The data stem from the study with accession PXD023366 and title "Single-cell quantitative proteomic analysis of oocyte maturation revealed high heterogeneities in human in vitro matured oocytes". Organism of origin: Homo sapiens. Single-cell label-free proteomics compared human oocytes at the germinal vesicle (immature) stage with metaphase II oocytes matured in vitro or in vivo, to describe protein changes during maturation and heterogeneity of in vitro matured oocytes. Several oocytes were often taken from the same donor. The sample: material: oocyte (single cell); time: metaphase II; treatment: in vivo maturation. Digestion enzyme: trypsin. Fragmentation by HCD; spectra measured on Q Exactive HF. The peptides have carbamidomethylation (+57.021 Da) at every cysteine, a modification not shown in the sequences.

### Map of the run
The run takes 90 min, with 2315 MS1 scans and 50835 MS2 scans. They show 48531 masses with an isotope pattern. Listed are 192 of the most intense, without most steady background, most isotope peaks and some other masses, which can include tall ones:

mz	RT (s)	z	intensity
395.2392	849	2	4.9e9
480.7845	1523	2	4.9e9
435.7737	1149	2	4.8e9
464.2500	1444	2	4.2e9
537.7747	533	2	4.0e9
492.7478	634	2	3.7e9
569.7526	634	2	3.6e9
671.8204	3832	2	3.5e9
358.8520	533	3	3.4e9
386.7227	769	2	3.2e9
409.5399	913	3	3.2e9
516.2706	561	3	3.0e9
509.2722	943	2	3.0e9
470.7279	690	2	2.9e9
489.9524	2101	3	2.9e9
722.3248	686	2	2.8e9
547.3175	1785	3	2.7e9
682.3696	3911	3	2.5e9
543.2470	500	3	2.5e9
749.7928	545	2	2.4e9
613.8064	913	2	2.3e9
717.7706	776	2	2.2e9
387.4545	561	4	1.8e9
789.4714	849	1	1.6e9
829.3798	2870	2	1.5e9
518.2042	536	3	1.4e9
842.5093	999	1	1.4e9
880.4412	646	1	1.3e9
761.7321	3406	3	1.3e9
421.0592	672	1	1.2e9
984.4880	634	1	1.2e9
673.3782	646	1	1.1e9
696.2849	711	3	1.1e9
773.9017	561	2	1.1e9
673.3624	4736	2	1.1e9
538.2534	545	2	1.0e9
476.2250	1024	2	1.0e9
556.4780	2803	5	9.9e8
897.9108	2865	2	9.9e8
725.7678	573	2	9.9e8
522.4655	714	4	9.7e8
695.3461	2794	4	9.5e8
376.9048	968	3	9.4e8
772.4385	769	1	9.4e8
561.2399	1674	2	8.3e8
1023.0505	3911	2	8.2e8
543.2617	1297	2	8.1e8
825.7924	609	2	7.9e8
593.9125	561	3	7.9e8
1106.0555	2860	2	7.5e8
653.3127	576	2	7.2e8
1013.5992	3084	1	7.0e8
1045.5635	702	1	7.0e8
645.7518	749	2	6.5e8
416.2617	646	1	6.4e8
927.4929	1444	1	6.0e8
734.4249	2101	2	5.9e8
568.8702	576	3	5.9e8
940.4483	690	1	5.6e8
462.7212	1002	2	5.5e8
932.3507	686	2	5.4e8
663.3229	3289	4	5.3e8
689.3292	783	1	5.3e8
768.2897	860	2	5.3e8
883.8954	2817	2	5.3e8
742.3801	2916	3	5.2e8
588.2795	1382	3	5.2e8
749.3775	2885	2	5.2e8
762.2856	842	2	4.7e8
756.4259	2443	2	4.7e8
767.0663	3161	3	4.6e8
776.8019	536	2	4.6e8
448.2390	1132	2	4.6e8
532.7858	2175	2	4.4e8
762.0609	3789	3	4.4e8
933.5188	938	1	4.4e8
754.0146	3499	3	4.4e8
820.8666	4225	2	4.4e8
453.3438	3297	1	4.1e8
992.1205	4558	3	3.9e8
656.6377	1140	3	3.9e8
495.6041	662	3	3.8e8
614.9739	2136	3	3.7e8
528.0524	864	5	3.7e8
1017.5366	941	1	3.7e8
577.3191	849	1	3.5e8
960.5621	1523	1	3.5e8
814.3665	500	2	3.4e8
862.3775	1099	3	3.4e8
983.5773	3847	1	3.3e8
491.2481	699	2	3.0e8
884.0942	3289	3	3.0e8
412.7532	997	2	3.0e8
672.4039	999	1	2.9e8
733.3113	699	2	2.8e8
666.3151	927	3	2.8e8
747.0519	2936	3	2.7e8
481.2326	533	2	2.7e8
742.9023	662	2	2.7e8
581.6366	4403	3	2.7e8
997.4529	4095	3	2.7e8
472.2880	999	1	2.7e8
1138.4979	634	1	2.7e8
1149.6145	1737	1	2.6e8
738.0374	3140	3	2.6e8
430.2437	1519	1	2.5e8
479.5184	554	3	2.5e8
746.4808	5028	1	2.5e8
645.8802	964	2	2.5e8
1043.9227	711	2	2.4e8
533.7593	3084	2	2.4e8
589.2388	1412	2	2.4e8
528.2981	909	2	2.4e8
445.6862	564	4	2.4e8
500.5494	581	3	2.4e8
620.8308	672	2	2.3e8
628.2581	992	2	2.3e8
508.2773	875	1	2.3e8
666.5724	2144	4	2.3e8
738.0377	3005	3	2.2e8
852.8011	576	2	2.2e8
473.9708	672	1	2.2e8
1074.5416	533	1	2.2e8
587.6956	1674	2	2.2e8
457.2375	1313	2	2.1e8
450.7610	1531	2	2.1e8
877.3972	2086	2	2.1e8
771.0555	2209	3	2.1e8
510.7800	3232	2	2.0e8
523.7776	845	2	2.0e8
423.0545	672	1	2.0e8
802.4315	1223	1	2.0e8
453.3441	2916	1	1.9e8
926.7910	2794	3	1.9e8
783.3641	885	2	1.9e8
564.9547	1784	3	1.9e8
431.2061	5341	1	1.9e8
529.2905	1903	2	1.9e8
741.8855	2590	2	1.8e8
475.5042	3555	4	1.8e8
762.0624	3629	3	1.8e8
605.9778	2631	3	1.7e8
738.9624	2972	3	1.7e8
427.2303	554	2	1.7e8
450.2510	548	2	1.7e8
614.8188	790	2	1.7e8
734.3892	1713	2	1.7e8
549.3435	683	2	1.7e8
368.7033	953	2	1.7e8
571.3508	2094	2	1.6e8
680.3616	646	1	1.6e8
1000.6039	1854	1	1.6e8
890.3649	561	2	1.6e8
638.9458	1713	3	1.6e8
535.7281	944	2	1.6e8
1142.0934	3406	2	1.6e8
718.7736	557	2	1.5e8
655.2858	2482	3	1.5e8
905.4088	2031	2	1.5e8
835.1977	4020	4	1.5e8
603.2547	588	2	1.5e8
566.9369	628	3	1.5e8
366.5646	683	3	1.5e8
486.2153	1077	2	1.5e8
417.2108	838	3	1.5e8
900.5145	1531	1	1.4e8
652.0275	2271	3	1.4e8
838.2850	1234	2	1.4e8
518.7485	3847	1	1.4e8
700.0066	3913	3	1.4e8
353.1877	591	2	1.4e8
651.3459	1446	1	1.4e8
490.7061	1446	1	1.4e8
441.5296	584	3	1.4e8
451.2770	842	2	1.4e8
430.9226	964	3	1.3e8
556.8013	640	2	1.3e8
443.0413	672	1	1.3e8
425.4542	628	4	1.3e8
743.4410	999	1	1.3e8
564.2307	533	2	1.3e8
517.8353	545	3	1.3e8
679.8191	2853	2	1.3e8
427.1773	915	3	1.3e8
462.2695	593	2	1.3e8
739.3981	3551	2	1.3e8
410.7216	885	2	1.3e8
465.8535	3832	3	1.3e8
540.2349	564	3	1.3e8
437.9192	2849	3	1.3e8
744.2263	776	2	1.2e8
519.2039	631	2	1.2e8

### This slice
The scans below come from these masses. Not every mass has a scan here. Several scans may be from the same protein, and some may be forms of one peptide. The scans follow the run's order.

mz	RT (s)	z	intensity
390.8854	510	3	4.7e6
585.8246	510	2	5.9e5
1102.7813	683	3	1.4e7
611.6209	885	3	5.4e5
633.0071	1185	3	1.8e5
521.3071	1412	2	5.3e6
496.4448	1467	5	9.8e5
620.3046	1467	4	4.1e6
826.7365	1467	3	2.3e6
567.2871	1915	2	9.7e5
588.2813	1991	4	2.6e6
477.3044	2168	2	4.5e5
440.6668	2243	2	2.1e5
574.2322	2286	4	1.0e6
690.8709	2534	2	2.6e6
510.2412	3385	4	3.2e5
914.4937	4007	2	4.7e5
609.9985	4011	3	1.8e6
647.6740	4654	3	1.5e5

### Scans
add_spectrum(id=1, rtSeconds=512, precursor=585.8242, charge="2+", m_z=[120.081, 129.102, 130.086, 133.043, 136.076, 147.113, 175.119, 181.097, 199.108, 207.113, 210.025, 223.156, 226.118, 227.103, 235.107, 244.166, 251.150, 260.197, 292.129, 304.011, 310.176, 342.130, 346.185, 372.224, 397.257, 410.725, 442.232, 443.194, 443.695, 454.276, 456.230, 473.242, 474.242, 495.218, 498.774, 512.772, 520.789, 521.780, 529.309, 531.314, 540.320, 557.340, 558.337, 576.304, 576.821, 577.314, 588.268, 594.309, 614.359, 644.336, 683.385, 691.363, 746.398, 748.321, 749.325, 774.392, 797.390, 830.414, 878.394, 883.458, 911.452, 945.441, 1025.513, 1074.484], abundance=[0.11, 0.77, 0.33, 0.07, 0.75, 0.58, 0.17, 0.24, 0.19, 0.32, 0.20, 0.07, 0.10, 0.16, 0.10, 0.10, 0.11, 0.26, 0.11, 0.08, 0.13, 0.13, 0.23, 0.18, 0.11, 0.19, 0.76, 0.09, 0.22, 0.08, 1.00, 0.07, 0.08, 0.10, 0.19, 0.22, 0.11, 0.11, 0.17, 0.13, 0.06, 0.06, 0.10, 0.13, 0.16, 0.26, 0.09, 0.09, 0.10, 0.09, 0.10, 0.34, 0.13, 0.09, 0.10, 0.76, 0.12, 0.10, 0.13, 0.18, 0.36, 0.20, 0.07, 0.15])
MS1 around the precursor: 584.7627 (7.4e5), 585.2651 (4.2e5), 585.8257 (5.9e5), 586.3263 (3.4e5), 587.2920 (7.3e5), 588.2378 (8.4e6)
What it could be:
1. RLSSLGCHLK, 0.99
Explained peaks:
ion	m/z
y1+ +K	147.113
y2+ +L	260.197
y3+ +H	397.257
b5+	557.340
b6+ +G	614.359
b7+ +C	774.392
b8+ +H	911.452
b8++	456.230
b9++ +L	512.772
y1-H2O+	129.102
y1-NH3+	130.086
y7-NH3+	797.390
a7+	746.398
a8+	883.458
precursor-H2O++	576.821
precursor-NH3++	577.314
int(HL-CO)	223.156
int(HL)	251.150
imm C(cam)	133.043

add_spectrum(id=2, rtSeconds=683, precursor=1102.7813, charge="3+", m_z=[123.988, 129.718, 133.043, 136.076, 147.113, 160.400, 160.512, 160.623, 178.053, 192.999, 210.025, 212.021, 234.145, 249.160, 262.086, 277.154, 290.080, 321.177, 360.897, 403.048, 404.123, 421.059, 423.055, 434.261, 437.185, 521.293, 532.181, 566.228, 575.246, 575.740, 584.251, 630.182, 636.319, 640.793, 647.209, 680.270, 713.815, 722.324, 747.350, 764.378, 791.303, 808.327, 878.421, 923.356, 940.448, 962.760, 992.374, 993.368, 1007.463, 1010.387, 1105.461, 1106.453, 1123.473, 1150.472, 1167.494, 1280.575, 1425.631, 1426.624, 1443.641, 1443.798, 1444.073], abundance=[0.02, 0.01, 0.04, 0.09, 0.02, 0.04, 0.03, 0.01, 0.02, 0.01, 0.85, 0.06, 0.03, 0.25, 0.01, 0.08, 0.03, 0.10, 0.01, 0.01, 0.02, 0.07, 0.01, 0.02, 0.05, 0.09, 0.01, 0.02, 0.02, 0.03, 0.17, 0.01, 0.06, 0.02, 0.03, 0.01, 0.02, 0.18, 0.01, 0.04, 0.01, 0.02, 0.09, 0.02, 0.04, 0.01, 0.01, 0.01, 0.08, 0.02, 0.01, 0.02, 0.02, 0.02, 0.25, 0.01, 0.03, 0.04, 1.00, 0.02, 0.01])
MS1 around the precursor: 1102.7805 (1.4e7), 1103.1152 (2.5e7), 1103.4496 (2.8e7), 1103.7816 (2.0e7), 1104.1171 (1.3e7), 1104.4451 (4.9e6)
What it could be: no confident match

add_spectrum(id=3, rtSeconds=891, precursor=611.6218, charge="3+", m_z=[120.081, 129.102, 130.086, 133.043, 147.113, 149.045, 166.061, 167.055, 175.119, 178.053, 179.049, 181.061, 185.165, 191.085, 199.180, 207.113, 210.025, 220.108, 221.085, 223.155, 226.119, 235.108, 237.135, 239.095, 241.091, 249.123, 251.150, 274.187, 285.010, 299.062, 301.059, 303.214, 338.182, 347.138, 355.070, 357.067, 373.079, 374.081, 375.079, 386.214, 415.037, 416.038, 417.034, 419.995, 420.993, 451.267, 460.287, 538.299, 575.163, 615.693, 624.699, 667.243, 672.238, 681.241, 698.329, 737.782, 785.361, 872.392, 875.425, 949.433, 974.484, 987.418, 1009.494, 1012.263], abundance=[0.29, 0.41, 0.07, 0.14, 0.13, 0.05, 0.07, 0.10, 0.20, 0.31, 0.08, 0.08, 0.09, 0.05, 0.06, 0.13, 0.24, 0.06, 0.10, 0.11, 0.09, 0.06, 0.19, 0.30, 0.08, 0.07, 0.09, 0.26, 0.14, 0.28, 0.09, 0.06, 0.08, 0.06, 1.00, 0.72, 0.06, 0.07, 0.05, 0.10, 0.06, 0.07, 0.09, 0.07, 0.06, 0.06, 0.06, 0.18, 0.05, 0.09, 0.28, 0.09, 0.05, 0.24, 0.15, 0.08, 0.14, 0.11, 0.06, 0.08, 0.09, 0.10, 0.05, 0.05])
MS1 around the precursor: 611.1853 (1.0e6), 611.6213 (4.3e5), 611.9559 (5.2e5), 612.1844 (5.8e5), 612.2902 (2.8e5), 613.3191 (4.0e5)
What it could be:
1. DKKPTFEDSSCSLYR, 0.99
Explained peaks:
ion	m/z
y1+ +R	175.119
y2+ +Y	338.182
y3+ +L	451.267
y4+ +S	538.299
y5+ +C	698.329
y6+ +S	785.361
y7+ +S	872.392
y8+ +D	987.418
b2-H2O+	226.119
imm F	120.081
imm C(cam)	133.043

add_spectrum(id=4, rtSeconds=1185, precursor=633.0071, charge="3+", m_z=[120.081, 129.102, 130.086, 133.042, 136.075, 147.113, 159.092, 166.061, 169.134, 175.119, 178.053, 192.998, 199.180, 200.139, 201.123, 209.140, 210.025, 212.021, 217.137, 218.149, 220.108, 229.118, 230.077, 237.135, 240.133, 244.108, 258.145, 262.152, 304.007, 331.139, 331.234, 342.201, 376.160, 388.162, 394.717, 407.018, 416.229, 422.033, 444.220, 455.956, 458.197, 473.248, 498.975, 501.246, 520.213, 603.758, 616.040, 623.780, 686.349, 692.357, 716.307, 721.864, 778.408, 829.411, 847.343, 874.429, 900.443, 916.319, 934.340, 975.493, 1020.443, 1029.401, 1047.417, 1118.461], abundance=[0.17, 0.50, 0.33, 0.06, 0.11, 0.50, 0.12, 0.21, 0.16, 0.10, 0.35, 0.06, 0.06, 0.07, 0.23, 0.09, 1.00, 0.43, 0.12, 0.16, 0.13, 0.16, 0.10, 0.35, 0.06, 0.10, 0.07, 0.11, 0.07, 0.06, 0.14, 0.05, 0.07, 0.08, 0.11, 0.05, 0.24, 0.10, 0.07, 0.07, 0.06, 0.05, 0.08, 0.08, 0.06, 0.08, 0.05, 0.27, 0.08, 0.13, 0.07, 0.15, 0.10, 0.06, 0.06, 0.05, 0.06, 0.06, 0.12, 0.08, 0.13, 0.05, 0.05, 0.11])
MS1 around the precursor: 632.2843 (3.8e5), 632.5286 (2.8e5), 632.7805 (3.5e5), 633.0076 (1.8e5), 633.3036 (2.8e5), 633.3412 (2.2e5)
What it could be:
1. EVIIAKDEVAHTVTESR, 0.90
Explained peaks:
ion	m/z
y1+ +R	175.119
y2+ +S	262.152
y6+	692.357
y7+ +H	829.411
y8+ +A	900.443
y12++	686.349
y13++ +A	721.864
y14++ +I	778.408
b2+ +EV	229.118
b3+ +I	342.201
a2+	201.123

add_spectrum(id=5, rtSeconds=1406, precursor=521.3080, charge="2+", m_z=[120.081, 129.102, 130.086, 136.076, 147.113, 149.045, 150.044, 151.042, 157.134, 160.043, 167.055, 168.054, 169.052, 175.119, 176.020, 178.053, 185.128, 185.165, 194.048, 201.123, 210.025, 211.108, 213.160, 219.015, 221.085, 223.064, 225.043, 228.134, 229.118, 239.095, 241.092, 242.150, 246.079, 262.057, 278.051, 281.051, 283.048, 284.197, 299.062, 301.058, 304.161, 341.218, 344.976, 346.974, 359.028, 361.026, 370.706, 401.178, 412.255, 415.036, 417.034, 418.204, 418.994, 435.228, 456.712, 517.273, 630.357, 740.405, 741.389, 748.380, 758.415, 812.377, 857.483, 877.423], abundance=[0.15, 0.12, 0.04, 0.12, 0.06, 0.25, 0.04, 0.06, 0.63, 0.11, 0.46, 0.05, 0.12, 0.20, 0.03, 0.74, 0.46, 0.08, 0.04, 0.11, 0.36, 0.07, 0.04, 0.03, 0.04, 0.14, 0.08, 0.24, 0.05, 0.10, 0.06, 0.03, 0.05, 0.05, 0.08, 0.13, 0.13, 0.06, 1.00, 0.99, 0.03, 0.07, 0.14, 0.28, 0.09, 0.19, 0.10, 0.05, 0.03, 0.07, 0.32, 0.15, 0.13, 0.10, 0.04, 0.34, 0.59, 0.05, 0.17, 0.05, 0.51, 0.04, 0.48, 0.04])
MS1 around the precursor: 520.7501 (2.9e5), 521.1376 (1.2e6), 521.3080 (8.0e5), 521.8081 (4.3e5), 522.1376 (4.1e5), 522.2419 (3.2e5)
What it could be:
1. AIVQLVNER, 0.99
Explained peaks:
ion	m/z
y1+ +R	175.119
y2+ +E	304.161
y3+ +N	418.204
y4+ +V	517.273
y5+ +L	630.357
y6+ +Q	758.415
y7+ +V	857.483
b2+ +AI	185.128
b3+ +V	284.197
b4+ +Q	412.255
y3-NH3+	401.178
y6-H2O+	740.405
y6-NH3+	741.389
y6-H2O++	370.706
a2+	157.134
int(IVQ)	341.218

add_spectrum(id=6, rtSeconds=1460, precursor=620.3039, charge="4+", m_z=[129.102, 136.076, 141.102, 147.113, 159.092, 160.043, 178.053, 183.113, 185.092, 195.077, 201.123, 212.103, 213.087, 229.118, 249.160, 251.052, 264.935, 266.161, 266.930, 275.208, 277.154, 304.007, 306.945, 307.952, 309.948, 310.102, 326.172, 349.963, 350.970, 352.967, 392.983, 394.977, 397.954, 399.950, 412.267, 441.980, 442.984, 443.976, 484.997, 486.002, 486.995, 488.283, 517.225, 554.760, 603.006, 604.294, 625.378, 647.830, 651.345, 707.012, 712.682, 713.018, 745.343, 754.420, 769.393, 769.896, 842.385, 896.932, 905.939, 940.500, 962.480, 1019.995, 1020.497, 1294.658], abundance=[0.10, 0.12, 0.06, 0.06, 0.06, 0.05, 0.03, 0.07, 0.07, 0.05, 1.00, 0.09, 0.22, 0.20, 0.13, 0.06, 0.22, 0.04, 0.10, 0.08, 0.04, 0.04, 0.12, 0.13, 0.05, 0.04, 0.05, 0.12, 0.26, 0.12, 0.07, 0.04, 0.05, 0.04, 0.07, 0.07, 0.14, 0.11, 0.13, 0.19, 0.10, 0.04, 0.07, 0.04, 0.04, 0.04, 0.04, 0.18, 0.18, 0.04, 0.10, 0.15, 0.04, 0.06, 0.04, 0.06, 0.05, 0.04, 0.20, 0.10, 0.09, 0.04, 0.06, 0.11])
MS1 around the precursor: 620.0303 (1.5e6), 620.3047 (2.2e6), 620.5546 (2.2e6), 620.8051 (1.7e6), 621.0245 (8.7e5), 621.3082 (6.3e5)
What it could be:
1. DLNPDIGTDKDPEQWENVHKK, 0.99
Explained peaks:
ion	m/z
y1+ +K	147.113
y2+ +K	275.208
y3+ +H	412.267
y5+ +NV	625.378
y6+ +E	754.420
y7+ +W	940.500
y10+ +PEQ	1294.658
y10++	647.830
y12++ +KD	769.393
y15++ +GTD	905.939
y15+++	604.294
y16++ +I	962.480
y17++ +D	1019.995
y18+++ +P	712.682
b2+ +DL	229.118
y1-H2O+	129.102
y15-H2O++	896.932
a2+	201.123
int(PDI)	326.172
imm W	159.092
y18+++ iso1	713.018
y12++ iso1	769.896
y17++ iso1	1020.497

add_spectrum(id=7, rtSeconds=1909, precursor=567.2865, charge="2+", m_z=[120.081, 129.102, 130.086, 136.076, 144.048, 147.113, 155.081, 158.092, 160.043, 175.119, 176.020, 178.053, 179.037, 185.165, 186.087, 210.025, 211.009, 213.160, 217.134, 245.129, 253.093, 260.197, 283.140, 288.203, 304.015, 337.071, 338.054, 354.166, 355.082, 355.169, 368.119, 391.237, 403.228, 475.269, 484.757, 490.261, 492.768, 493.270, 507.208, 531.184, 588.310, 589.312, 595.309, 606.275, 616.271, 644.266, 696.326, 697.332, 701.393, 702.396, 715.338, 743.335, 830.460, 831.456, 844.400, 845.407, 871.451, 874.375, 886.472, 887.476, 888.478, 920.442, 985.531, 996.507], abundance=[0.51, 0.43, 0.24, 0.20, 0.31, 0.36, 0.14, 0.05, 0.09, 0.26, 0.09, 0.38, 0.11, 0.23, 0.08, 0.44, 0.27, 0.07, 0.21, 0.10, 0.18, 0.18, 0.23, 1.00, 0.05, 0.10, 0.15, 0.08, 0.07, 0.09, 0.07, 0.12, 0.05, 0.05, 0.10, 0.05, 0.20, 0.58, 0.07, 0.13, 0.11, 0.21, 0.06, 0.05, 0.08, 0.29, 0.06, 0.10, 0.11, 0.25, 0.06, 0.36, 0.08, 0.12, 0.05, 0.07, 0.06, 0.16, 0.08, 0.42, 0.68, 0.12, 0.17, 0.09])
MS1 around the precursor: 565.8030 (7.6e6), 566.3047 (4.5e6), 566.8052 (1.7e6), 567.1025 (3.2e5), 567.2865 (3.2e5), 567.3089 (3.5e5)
What it could be:
1. HDDYLVMLK, 0.99
Explained peaks:
ion	m/z
y1+ +K	147.113
y2+ +L	260.197
y3+ +M	391.237
y8+	996.507
b2+ +HD	253.093
b3+ +D	368.119
b4+ +Y	531.184
b5+ +L	644.266
b6+ +V	743.335
b7+ +M	874.375
y1-H2O+	129.102
y1-NH3+	130.086
a5+	616.271
a6+	715.338
int(DDYL)	507.208
imm Y	136.076

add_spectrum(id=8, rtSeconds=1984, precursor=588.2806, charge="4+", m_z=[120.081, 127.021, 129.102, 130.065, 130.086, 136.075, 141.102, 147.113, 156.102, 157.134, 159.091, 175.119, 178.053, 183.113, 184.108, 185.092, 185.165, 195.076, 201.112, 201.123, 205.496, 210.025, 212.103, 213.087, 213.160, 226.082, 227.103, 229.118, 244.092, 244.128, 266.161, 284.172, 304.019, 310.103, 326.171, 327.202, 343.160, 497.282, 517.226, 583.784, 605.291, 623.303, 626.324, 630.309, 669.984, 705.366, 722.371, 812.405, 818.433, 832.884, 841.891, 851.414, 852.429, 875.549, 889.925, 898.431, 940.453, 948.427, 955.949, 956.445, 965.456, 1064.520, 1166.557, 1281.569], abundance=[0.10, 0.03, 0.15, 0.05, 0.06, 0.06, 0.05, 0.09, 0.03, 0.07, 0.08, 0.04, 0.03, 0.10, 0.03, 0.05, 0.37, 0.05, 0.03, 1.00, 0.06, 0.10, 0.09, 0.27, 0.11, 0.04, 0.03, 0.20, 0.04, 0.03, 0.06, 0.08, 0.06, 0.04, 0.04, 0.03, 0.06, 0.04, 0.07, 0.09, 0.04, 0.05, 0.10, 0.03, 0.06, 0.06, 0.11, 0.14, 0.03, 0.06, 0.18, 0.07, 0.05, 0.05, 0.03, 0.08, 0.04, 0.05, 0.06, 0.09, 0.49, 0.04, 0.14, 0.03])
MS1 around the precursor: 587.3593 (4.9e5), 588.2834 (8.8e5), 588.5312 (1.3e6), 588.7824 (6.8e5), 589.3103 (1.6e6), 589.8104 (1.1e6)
Against scan 6, this peptide measures about 128.09 Da lighter. The peaks in common include that scan's b2+ and y1+. Shifted by that mass: that scan's y3+ to 284.172 (y2+ here), y5+ to 497.282 (y4+ here), y6+ to 626.324 (y5+ here), y7+ to 812.405 (y6+ here), y10+ to 1166.557 (y9+ here).
What it could be:
1. DLNPDIGTDKDPEQWENVHK, 0.99
Explained peaks:
ion	m/z
y1+ +K	147.113
y2+ +H	284.172
y4+ +NV	497.282
y5+ +E	626.324
y6+ +W	812.405
y7+ +Q	940.453
y9+ +PE	1166.557
y9++	583.784
y10+ +D	1281.569
y14++	841.891
y15++ +I	898.431
y16++ +D	955.949
y17+++ +P	669.984
b2+ +DL	229.118
b3+ +N	343.160
y1-H2O+	129.102
y1-NH3+	130.086
y2-H2O+	266.161
y14-H2O++	832.884
y15-NH3++	889.925
a2+	201.123
int(NP-CO)	184.108
int(PD-CO)	185.092
int(NP)	212.103
int(PD)	213.087
int(EN-H2O)	226.082
int(PE)	227.103
int(EN)	244.092
int(DK)	244.128
int(PDI)	326.171
imm W	159.091
y16++ iso1	956.445

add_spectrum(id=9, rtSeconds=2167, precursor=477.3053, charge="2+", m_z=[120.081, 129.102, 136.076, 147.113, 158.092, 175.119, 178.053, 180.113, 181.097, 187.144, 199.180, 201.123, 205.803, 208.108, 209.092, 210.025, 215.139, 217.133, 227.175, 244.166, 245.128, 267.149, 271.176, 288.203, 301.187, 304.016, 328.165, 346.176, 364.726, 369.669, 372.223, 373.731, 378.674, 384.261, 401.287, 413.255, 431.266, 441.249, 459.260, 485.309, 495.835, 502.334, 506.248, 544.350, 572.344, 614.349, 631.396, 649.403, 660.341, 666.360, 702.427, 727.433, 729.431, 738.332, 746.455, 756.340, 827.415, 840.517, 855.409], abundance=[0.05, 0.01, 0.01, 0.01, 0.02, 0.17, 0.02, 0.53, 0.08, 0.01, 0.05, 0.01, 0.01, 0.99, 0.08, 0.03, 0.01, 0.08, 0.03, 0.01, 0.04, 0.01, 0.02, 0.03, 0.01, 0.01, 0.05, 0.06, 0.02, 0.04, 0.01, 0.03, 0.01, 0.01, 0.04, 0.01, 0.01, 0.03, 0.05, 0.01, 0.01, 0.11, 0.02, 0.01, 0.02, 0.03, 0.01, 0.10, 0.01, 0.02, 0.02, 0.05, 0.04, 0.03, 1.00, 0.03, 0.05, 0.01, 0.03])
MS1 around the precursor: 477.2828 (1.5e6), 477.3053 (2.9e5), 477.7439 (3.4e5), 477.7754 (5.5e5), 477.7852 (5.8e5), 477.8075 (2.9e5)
What it could be:
1. ILLLEAGPK, 0.90
Explained peaks:
ion	m/z
y1+ +K	147.113
y2+ +P	244.166
y3+ +G	301.187
y4+ +A	372.223
y6+ +LE	614.349
y7+ +L	727.433
y8+ +L	840.517
b2+ +IL	227.175
y1-H2O+	129.102
a2+	199.180

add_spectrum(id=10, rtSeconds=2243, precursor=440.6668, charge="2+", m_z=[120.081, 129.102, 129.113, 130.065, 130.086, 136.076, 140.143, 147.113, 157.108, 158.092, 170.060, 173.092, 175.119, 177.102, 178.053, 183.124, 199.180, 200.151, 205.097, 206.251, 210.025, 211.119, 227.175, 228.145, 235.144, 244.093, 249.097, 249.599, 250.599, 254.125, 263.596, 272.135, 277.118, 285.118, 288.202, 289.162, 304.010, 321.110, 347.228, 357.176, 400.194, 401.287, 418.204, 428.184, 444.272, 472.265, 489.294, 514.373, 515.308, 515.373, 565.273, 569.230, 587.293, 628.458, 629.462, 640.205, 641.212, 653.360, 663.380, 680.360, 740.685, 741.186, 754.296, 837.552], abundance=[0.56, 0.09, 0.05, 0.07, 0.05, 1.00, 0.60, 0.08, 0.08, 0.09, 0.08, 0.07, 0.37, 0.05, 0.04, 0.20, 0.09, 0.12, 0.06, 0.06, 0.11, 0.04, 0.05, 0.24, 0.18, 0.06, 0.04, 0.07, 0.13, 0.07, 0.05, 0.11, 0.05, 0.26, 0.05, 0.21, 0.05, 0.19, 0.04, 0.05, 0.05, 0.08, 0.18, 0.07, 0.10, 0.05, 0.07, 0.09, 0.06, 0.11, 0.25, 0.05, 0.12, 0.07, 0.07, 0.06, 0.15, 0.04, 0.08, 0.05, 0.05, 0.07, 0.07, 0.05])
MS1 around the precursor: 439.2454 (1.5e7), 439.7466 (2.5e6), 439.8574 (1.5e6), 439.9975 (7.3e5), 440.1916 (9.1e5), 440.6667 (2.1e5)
What it could be: none found

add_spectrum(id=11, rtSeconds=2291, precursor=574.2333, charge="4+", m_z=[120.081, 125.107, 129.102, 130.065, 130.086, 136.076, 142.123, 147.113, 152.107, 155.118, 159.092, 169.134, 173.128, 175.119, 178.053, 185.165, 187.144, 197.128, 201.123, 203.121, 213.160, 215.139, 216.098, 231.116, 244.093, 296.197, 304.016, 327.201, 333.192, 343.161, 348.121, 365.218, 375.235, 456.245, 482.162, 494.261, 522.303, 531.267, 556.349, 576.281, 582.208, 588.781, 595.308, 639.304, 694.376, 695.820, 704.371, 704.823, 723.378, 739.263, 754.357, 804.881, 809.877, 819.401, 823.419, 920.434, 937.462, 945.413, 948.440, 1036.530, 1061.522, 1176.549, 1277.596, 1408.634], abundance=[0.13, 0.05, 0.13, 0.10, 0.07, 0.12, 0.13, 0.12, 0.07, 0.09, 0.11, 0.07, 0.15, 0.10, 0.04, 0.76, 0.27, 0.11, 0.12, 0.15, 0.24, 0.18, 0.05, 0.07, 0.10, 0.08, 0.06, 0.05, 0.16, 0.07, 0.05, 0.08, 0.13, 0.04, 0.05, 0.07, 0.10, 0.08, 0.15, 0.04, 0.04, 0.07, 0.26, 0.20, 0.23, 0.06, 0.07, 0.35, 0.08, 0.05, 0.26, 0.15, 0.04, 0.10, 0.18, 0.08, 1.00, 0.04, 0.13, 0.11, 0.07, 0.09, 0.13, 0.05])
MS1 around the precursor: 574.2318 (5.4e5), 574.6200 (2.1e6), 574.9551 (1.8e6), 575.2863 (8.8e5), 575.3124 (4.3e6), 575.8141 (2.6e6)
What it could be: unassigned
Part of the spectrum fits: LTVMTDLEDKNEWK, 3+, precursor 574.62. Ions: y1+ 147.113, b2+ 215.139, y2+ 333.192, y4+ 576.281, y5+ 704.371, y6+ 819.401, y7+ 948.440, y8+ 1061.522, y9+ 1176.549, y10+ 1277.596, y11+ 1408.634

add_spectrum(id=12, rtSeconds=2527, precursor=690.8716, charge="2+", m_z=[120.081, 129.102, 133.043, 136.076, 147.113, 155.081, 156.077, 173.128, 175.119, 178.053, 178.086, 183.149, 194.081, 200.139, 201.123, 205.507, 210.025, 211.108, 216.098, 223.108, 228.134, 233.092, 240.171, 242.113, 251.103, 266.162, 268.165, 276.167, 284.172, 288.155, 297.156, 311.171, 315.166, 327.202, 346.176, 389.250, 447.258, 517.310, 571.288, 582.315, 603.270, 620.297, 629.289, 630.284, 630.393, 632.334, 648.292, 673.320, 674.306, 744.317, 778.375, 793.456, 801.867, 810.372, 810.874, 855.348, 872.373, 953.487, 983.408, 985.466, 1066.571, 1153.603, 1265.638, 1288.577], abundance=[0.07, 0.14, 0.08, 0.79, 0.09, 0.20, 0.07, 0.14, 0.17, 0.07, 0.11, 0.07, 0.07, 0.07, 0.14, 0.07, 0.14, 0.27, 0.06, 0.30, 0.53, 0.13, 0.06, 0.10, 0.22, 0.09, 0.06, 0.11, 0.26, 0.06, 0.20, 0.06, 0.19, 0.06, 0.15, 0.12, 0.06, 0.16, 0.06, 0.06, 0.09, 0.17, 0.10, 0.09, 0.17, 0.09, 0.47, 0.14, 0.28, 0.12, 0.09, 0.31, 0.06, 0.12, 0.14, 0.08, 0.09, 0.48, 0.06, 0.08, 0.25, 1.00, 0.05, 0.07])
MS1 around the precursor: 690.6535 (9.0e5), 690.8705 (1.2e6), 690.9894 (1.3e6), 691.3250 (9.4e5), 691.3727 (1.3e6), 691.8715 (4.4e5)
What it could be:
1. VQSLCYLQLTR, 0.99
Explained peaks:
ion	m/z
y1+ +R	175.119
y2+ +T	276.167
y3+ +L	389.250
y4+ +Q	517.310
y5+ +L	630.393
y6+ +Y	793.456
y7+ +C	953.487
y8+ +L	1066.571
y9+ +S	1153.603
b2+ +VQ	228.134
b3+ +S	315.166
y10-H2O++	632.334
b2-NH3+	211.108
b3-H2O+	297.156
a2+	200.139
int(SL-CO)	173.128
int(SL)	201.123
int(QS)	216.098
imm C(cam)	133.043
imm Y	136.076

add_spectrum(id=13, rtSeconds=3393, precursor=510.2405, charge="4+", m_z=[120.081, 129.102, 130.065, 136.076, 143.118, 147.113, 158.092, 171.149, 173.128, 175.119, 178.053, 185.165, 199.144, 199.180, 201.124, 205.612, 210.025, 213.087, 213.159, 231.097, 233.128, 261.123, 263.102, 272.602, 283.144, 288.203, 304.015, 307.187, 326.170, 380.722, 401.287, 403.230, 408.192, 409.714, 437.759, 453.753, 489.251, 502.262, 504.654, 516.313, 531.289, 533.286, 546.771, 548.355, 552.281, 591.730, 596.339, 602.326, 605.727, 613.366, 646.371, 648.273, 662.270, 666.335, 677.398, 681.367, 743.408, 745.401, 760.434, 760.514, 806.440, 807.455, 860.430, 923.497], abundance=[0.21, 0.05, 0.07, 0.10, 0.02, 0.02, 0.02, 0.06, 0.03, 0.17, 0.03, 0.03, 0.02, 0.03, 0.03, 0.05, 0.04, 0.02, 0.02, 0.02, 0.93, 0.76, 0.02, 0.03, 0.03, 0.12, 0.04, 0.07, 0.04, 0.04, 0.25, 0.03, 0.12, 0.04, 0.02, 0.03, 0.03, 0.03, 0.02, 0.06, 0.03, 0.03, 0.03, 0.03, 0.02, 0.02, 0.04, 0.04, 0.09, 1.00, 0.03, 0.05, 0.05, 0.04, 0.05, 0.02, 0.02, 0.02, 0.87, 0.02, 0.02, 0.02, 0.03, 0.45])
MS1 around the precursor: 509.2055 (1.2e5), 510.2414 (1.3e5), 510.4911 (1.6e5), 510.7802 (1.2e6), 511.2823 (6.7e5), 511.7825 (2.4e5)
What it could be:
1. GGHFAAFEEPELLAQDIR + a calcium ion in place of two protons (+37.947 Da) (site open), 0.40
2. anything else, 0.60
Explained peaks:
ion	m/z
y1+ +R	175.119
y2+ +I	288.203
y3+ +D	403.230
y4+ +Q	531.289
y5+ +A	602.326
b11++	605.727
b12++ +L	662.270
y1-NH3+	158.092
imm F	120.081

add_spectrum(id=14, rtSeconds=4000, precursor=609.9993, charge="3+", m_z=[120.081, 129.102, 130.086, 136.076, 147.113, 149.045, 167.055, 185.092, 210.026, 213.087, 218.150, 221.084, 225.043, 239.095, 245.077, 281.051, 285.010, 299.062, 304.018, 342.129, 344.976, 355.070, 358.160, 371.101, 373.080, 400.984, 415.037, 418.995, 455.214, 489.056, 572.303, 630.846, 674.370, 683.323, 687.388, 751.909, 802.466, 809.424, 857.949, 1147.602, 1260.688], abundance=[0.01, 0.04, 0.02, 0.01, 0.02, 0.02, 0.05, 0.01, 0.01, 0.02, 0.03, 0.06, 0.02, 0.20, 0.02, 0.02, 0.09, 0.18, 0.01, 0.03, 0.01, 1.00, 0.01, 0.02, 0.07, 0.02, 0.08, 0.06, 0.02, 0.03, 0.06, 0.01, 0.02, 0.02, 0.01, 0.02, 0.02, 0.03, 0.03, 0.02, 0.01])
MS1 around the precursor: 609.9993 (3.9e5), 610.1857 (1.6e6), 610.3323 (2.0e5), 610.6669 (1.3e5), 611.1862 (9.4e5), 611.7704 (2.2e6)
What it could be:
1. IPDEIIDMVKEEVVAK, 0.90
Explained peaks:
ion	m/z
y1+ +K	147.113
y2+ +A	218.150
y6+	674.370
y7+ +K	802.466
y10+ +DMV	1147.602
y11+ +I	1260.688
y11++	630.846
y12++ +I	687.388
y13++ +E	751.909
y14++ +D	809.424
y15++ +P	857.949
y15+++	572.303
b4+	455.214
y1-H2O+	129.102
y1-NH3+	130.086

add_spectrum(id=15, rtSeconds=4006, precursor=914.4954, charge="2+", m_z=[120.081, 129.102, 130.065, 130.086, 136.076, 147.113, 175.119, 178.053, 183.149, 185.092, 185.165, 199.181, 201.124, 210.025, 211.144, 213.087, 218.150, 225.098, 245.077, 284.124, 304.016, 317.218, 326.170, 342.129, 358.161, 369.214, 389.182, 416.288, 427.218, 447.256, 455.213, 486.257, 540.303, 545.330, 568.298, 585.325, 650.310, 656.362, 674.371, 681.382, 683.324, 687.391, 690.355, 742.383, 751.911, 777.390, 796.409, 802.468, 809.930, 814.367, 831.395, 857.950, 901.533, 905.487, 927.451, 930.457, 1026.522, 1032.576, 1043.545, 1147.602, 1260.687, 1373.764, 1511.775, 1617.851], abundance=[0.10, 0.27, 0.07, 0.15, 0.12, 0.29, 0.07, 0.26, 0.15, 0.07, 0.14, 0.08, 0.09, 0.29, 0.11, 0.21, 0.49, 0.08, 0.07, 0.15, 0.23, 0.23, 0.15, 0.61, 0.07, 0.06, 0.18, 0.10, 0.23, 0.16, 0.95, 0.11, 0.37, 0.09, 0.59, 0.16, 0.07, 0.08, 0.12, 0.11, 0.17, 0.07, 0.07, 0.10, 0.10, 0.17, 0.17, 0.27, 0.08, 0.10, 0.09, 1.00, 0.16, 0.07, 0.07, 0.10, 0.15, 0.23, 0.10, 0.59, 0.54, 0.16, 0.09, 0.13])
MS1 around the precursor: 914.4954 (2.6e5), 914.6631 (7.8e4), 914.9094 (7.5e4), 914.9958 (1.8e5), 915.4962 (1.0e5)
Same neutral mass as scan 14, in a different charge state and at about the same time. Recurring here: that scan's y2+, y6+, y7+, y10+, y11+, y12++, y13++ and y15++.
What it could be:
1. IPDEIIDMVKEEVVAK, 0.99
Explained peaks:
ion	m/z
y1+ +K	147.113
y2+ +A	218.150
y3+ +V	317.218
y4+ +V	416.288
y5+ +E	545.330
y6+ +E	674.371
y7+ +K	802.468
y8+ +V	901.533
y9+ +M	1032.576
y10+ +D	1147.602
y11+ +I	1260.687
y12+ +I	1373.764
y12++	687.391
y13++ +E	751.911
y14+ +D	1617.851
y15++ +P	857.950
b2+ +IP	211.144
b3+ +D	326.170
b4+ +E	455.213
b5+ +I	568.298
b6+ +I	681.382
b7+ +D	796.409
b8+ +M	927.451
b9+ +V	1026.522
b13+	1511.775
y1-H2O+	129.102
y1-NH3+	130.086
y2-NH3+	201.124
y6-H2O+	656.362
a2+	183.149
a4+	427.218
a5+	540.303
precursor-H2O++	905.487
int(PD-CO)	185.092
int(PD)	213.087
int(DE)	245.077
int(PDE)	342.129
int(DEI)	358.161
int(VKEE)	486.257
int(PDEIID)	683.324

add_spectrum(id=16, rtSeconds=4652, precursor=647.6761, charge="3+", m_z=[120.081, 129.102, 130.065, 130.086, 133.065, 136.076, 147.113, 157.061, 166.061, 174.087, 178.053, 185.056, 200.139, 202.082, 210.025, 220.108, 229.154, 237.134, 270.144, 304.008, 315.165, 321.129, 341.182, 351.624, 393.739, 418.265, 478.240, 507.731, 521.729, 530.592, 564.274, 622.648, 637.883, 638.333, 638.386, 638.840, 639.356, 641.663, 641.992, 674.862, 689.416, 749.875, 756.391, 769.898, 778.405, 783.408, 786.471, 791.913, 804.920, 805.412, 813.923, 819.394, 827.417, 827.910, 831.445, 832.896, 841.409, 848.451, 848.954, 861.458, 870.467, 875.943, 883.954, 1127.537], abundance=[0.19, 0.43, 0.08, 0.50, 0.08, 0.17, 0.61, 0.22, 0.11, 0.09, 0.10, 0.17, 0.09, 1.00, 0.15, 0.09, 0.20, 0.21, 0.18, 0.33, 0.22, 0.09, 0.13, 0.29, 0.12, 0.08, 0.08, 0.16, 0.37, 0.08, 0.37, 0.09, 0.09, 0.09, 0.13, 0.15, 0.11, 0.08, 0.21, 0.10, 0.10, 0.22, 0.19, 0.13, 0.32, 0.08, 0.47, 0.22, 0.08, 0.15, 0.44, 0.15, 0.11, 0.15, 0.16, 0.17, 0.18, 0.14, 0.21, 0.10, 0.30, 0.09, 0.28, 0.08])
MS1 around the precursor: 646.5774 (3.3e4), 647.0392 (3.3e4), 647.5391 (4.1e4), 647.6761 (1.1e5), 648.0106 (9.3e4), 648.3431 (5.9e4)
What it could be:
1. SNLAYDIVQLPTGLTGIK + a potassium ion in place of a proton (+37.956 Da) (site open), 0.40
2. anything else, 0.60
Explained peaks:
ion	m/z
y1+ +K	147.113
y4+ +TGI	418.265
y7+ +TGL	689.416
y8+ +P	786.471
y8++	393.739
y14++	778.405
y15++ +A	813.923
y16++ +L	870.467
b2+ +SN	202.082
b3+ +L	315.165
y1-H2O+	129.102
y1-NH3+	130.086
y14-NH3++	769.898
y15-H2O++	804.920
y15-NH3++	805.412
y16-H2O++	861.458
b2-NH3+	185.056
a2+	174.087
precursor-H2O+++	641.663
precursor-NH3+++	641.992
imm Y	136.076

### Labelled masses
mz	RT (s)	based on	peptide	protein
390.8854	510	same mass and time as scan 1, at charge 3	RLSSLGCHLK	ARG2
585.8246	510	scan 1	RLSSLGCHLK	ARG2
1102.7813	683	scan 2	unknown	-
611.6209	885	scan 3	DKKPTFEDSSCSLYR	DEPDC7
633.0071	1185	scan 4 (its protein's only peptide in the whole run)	EVIIAKDEVAHTVTESR	AKT2 (rests on one peptide)
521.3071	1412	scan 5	AIVQLVNER	PAFAH1B3
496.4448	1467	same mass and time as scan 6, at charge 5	DLNPDIGTDKDPEQWENVHKK	LDHAL6A
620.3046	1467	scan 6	DLNPDIGTDKDPEQWENVHKK	LDHAL6A
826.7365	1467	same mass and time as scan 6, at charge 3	DLNPDIGTDKDPEQWENVHKK	LDHAL6A
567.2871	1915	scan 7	HDDYLVMLK	RTRAF
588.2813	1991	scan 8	DLNPDIGTDKDPEQWENVHK	LDHAL6A
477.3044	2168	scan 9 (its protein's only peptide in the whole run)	ILLLEAGPK	COQ6 (rests on one peptide)
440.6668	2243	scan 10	unknown	-
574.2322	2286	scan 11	unknown	-
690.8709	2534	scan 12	VQSLCYLQLTR	WDFY1
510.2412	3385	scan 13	GGHFAAFEEPELLAQDIR with a calcium ion in place of two protons (+37.947 Da); the site is not settled (only a guess)	EPHX1, if the peptide is right
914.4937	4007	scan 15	IPDEIIDMVKEEVVAK	LSM4
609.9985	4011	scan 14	IPDEIIDMVKEEVVAK	LSM4
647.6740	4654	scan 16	SNLAYDIVQLPTGLTGIK with a potassium ion in place of a proton (+37.956 Da); the site is not settled (only a guess)	HSPA4, if the peptide is right

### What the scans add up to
- Scans 6 and 8: 2 peptides of L-lactate dehydrogenase A-like 6A (LDHAL6A, Q6ZMR3). These scans cover residues 213-233 of its 332 residues.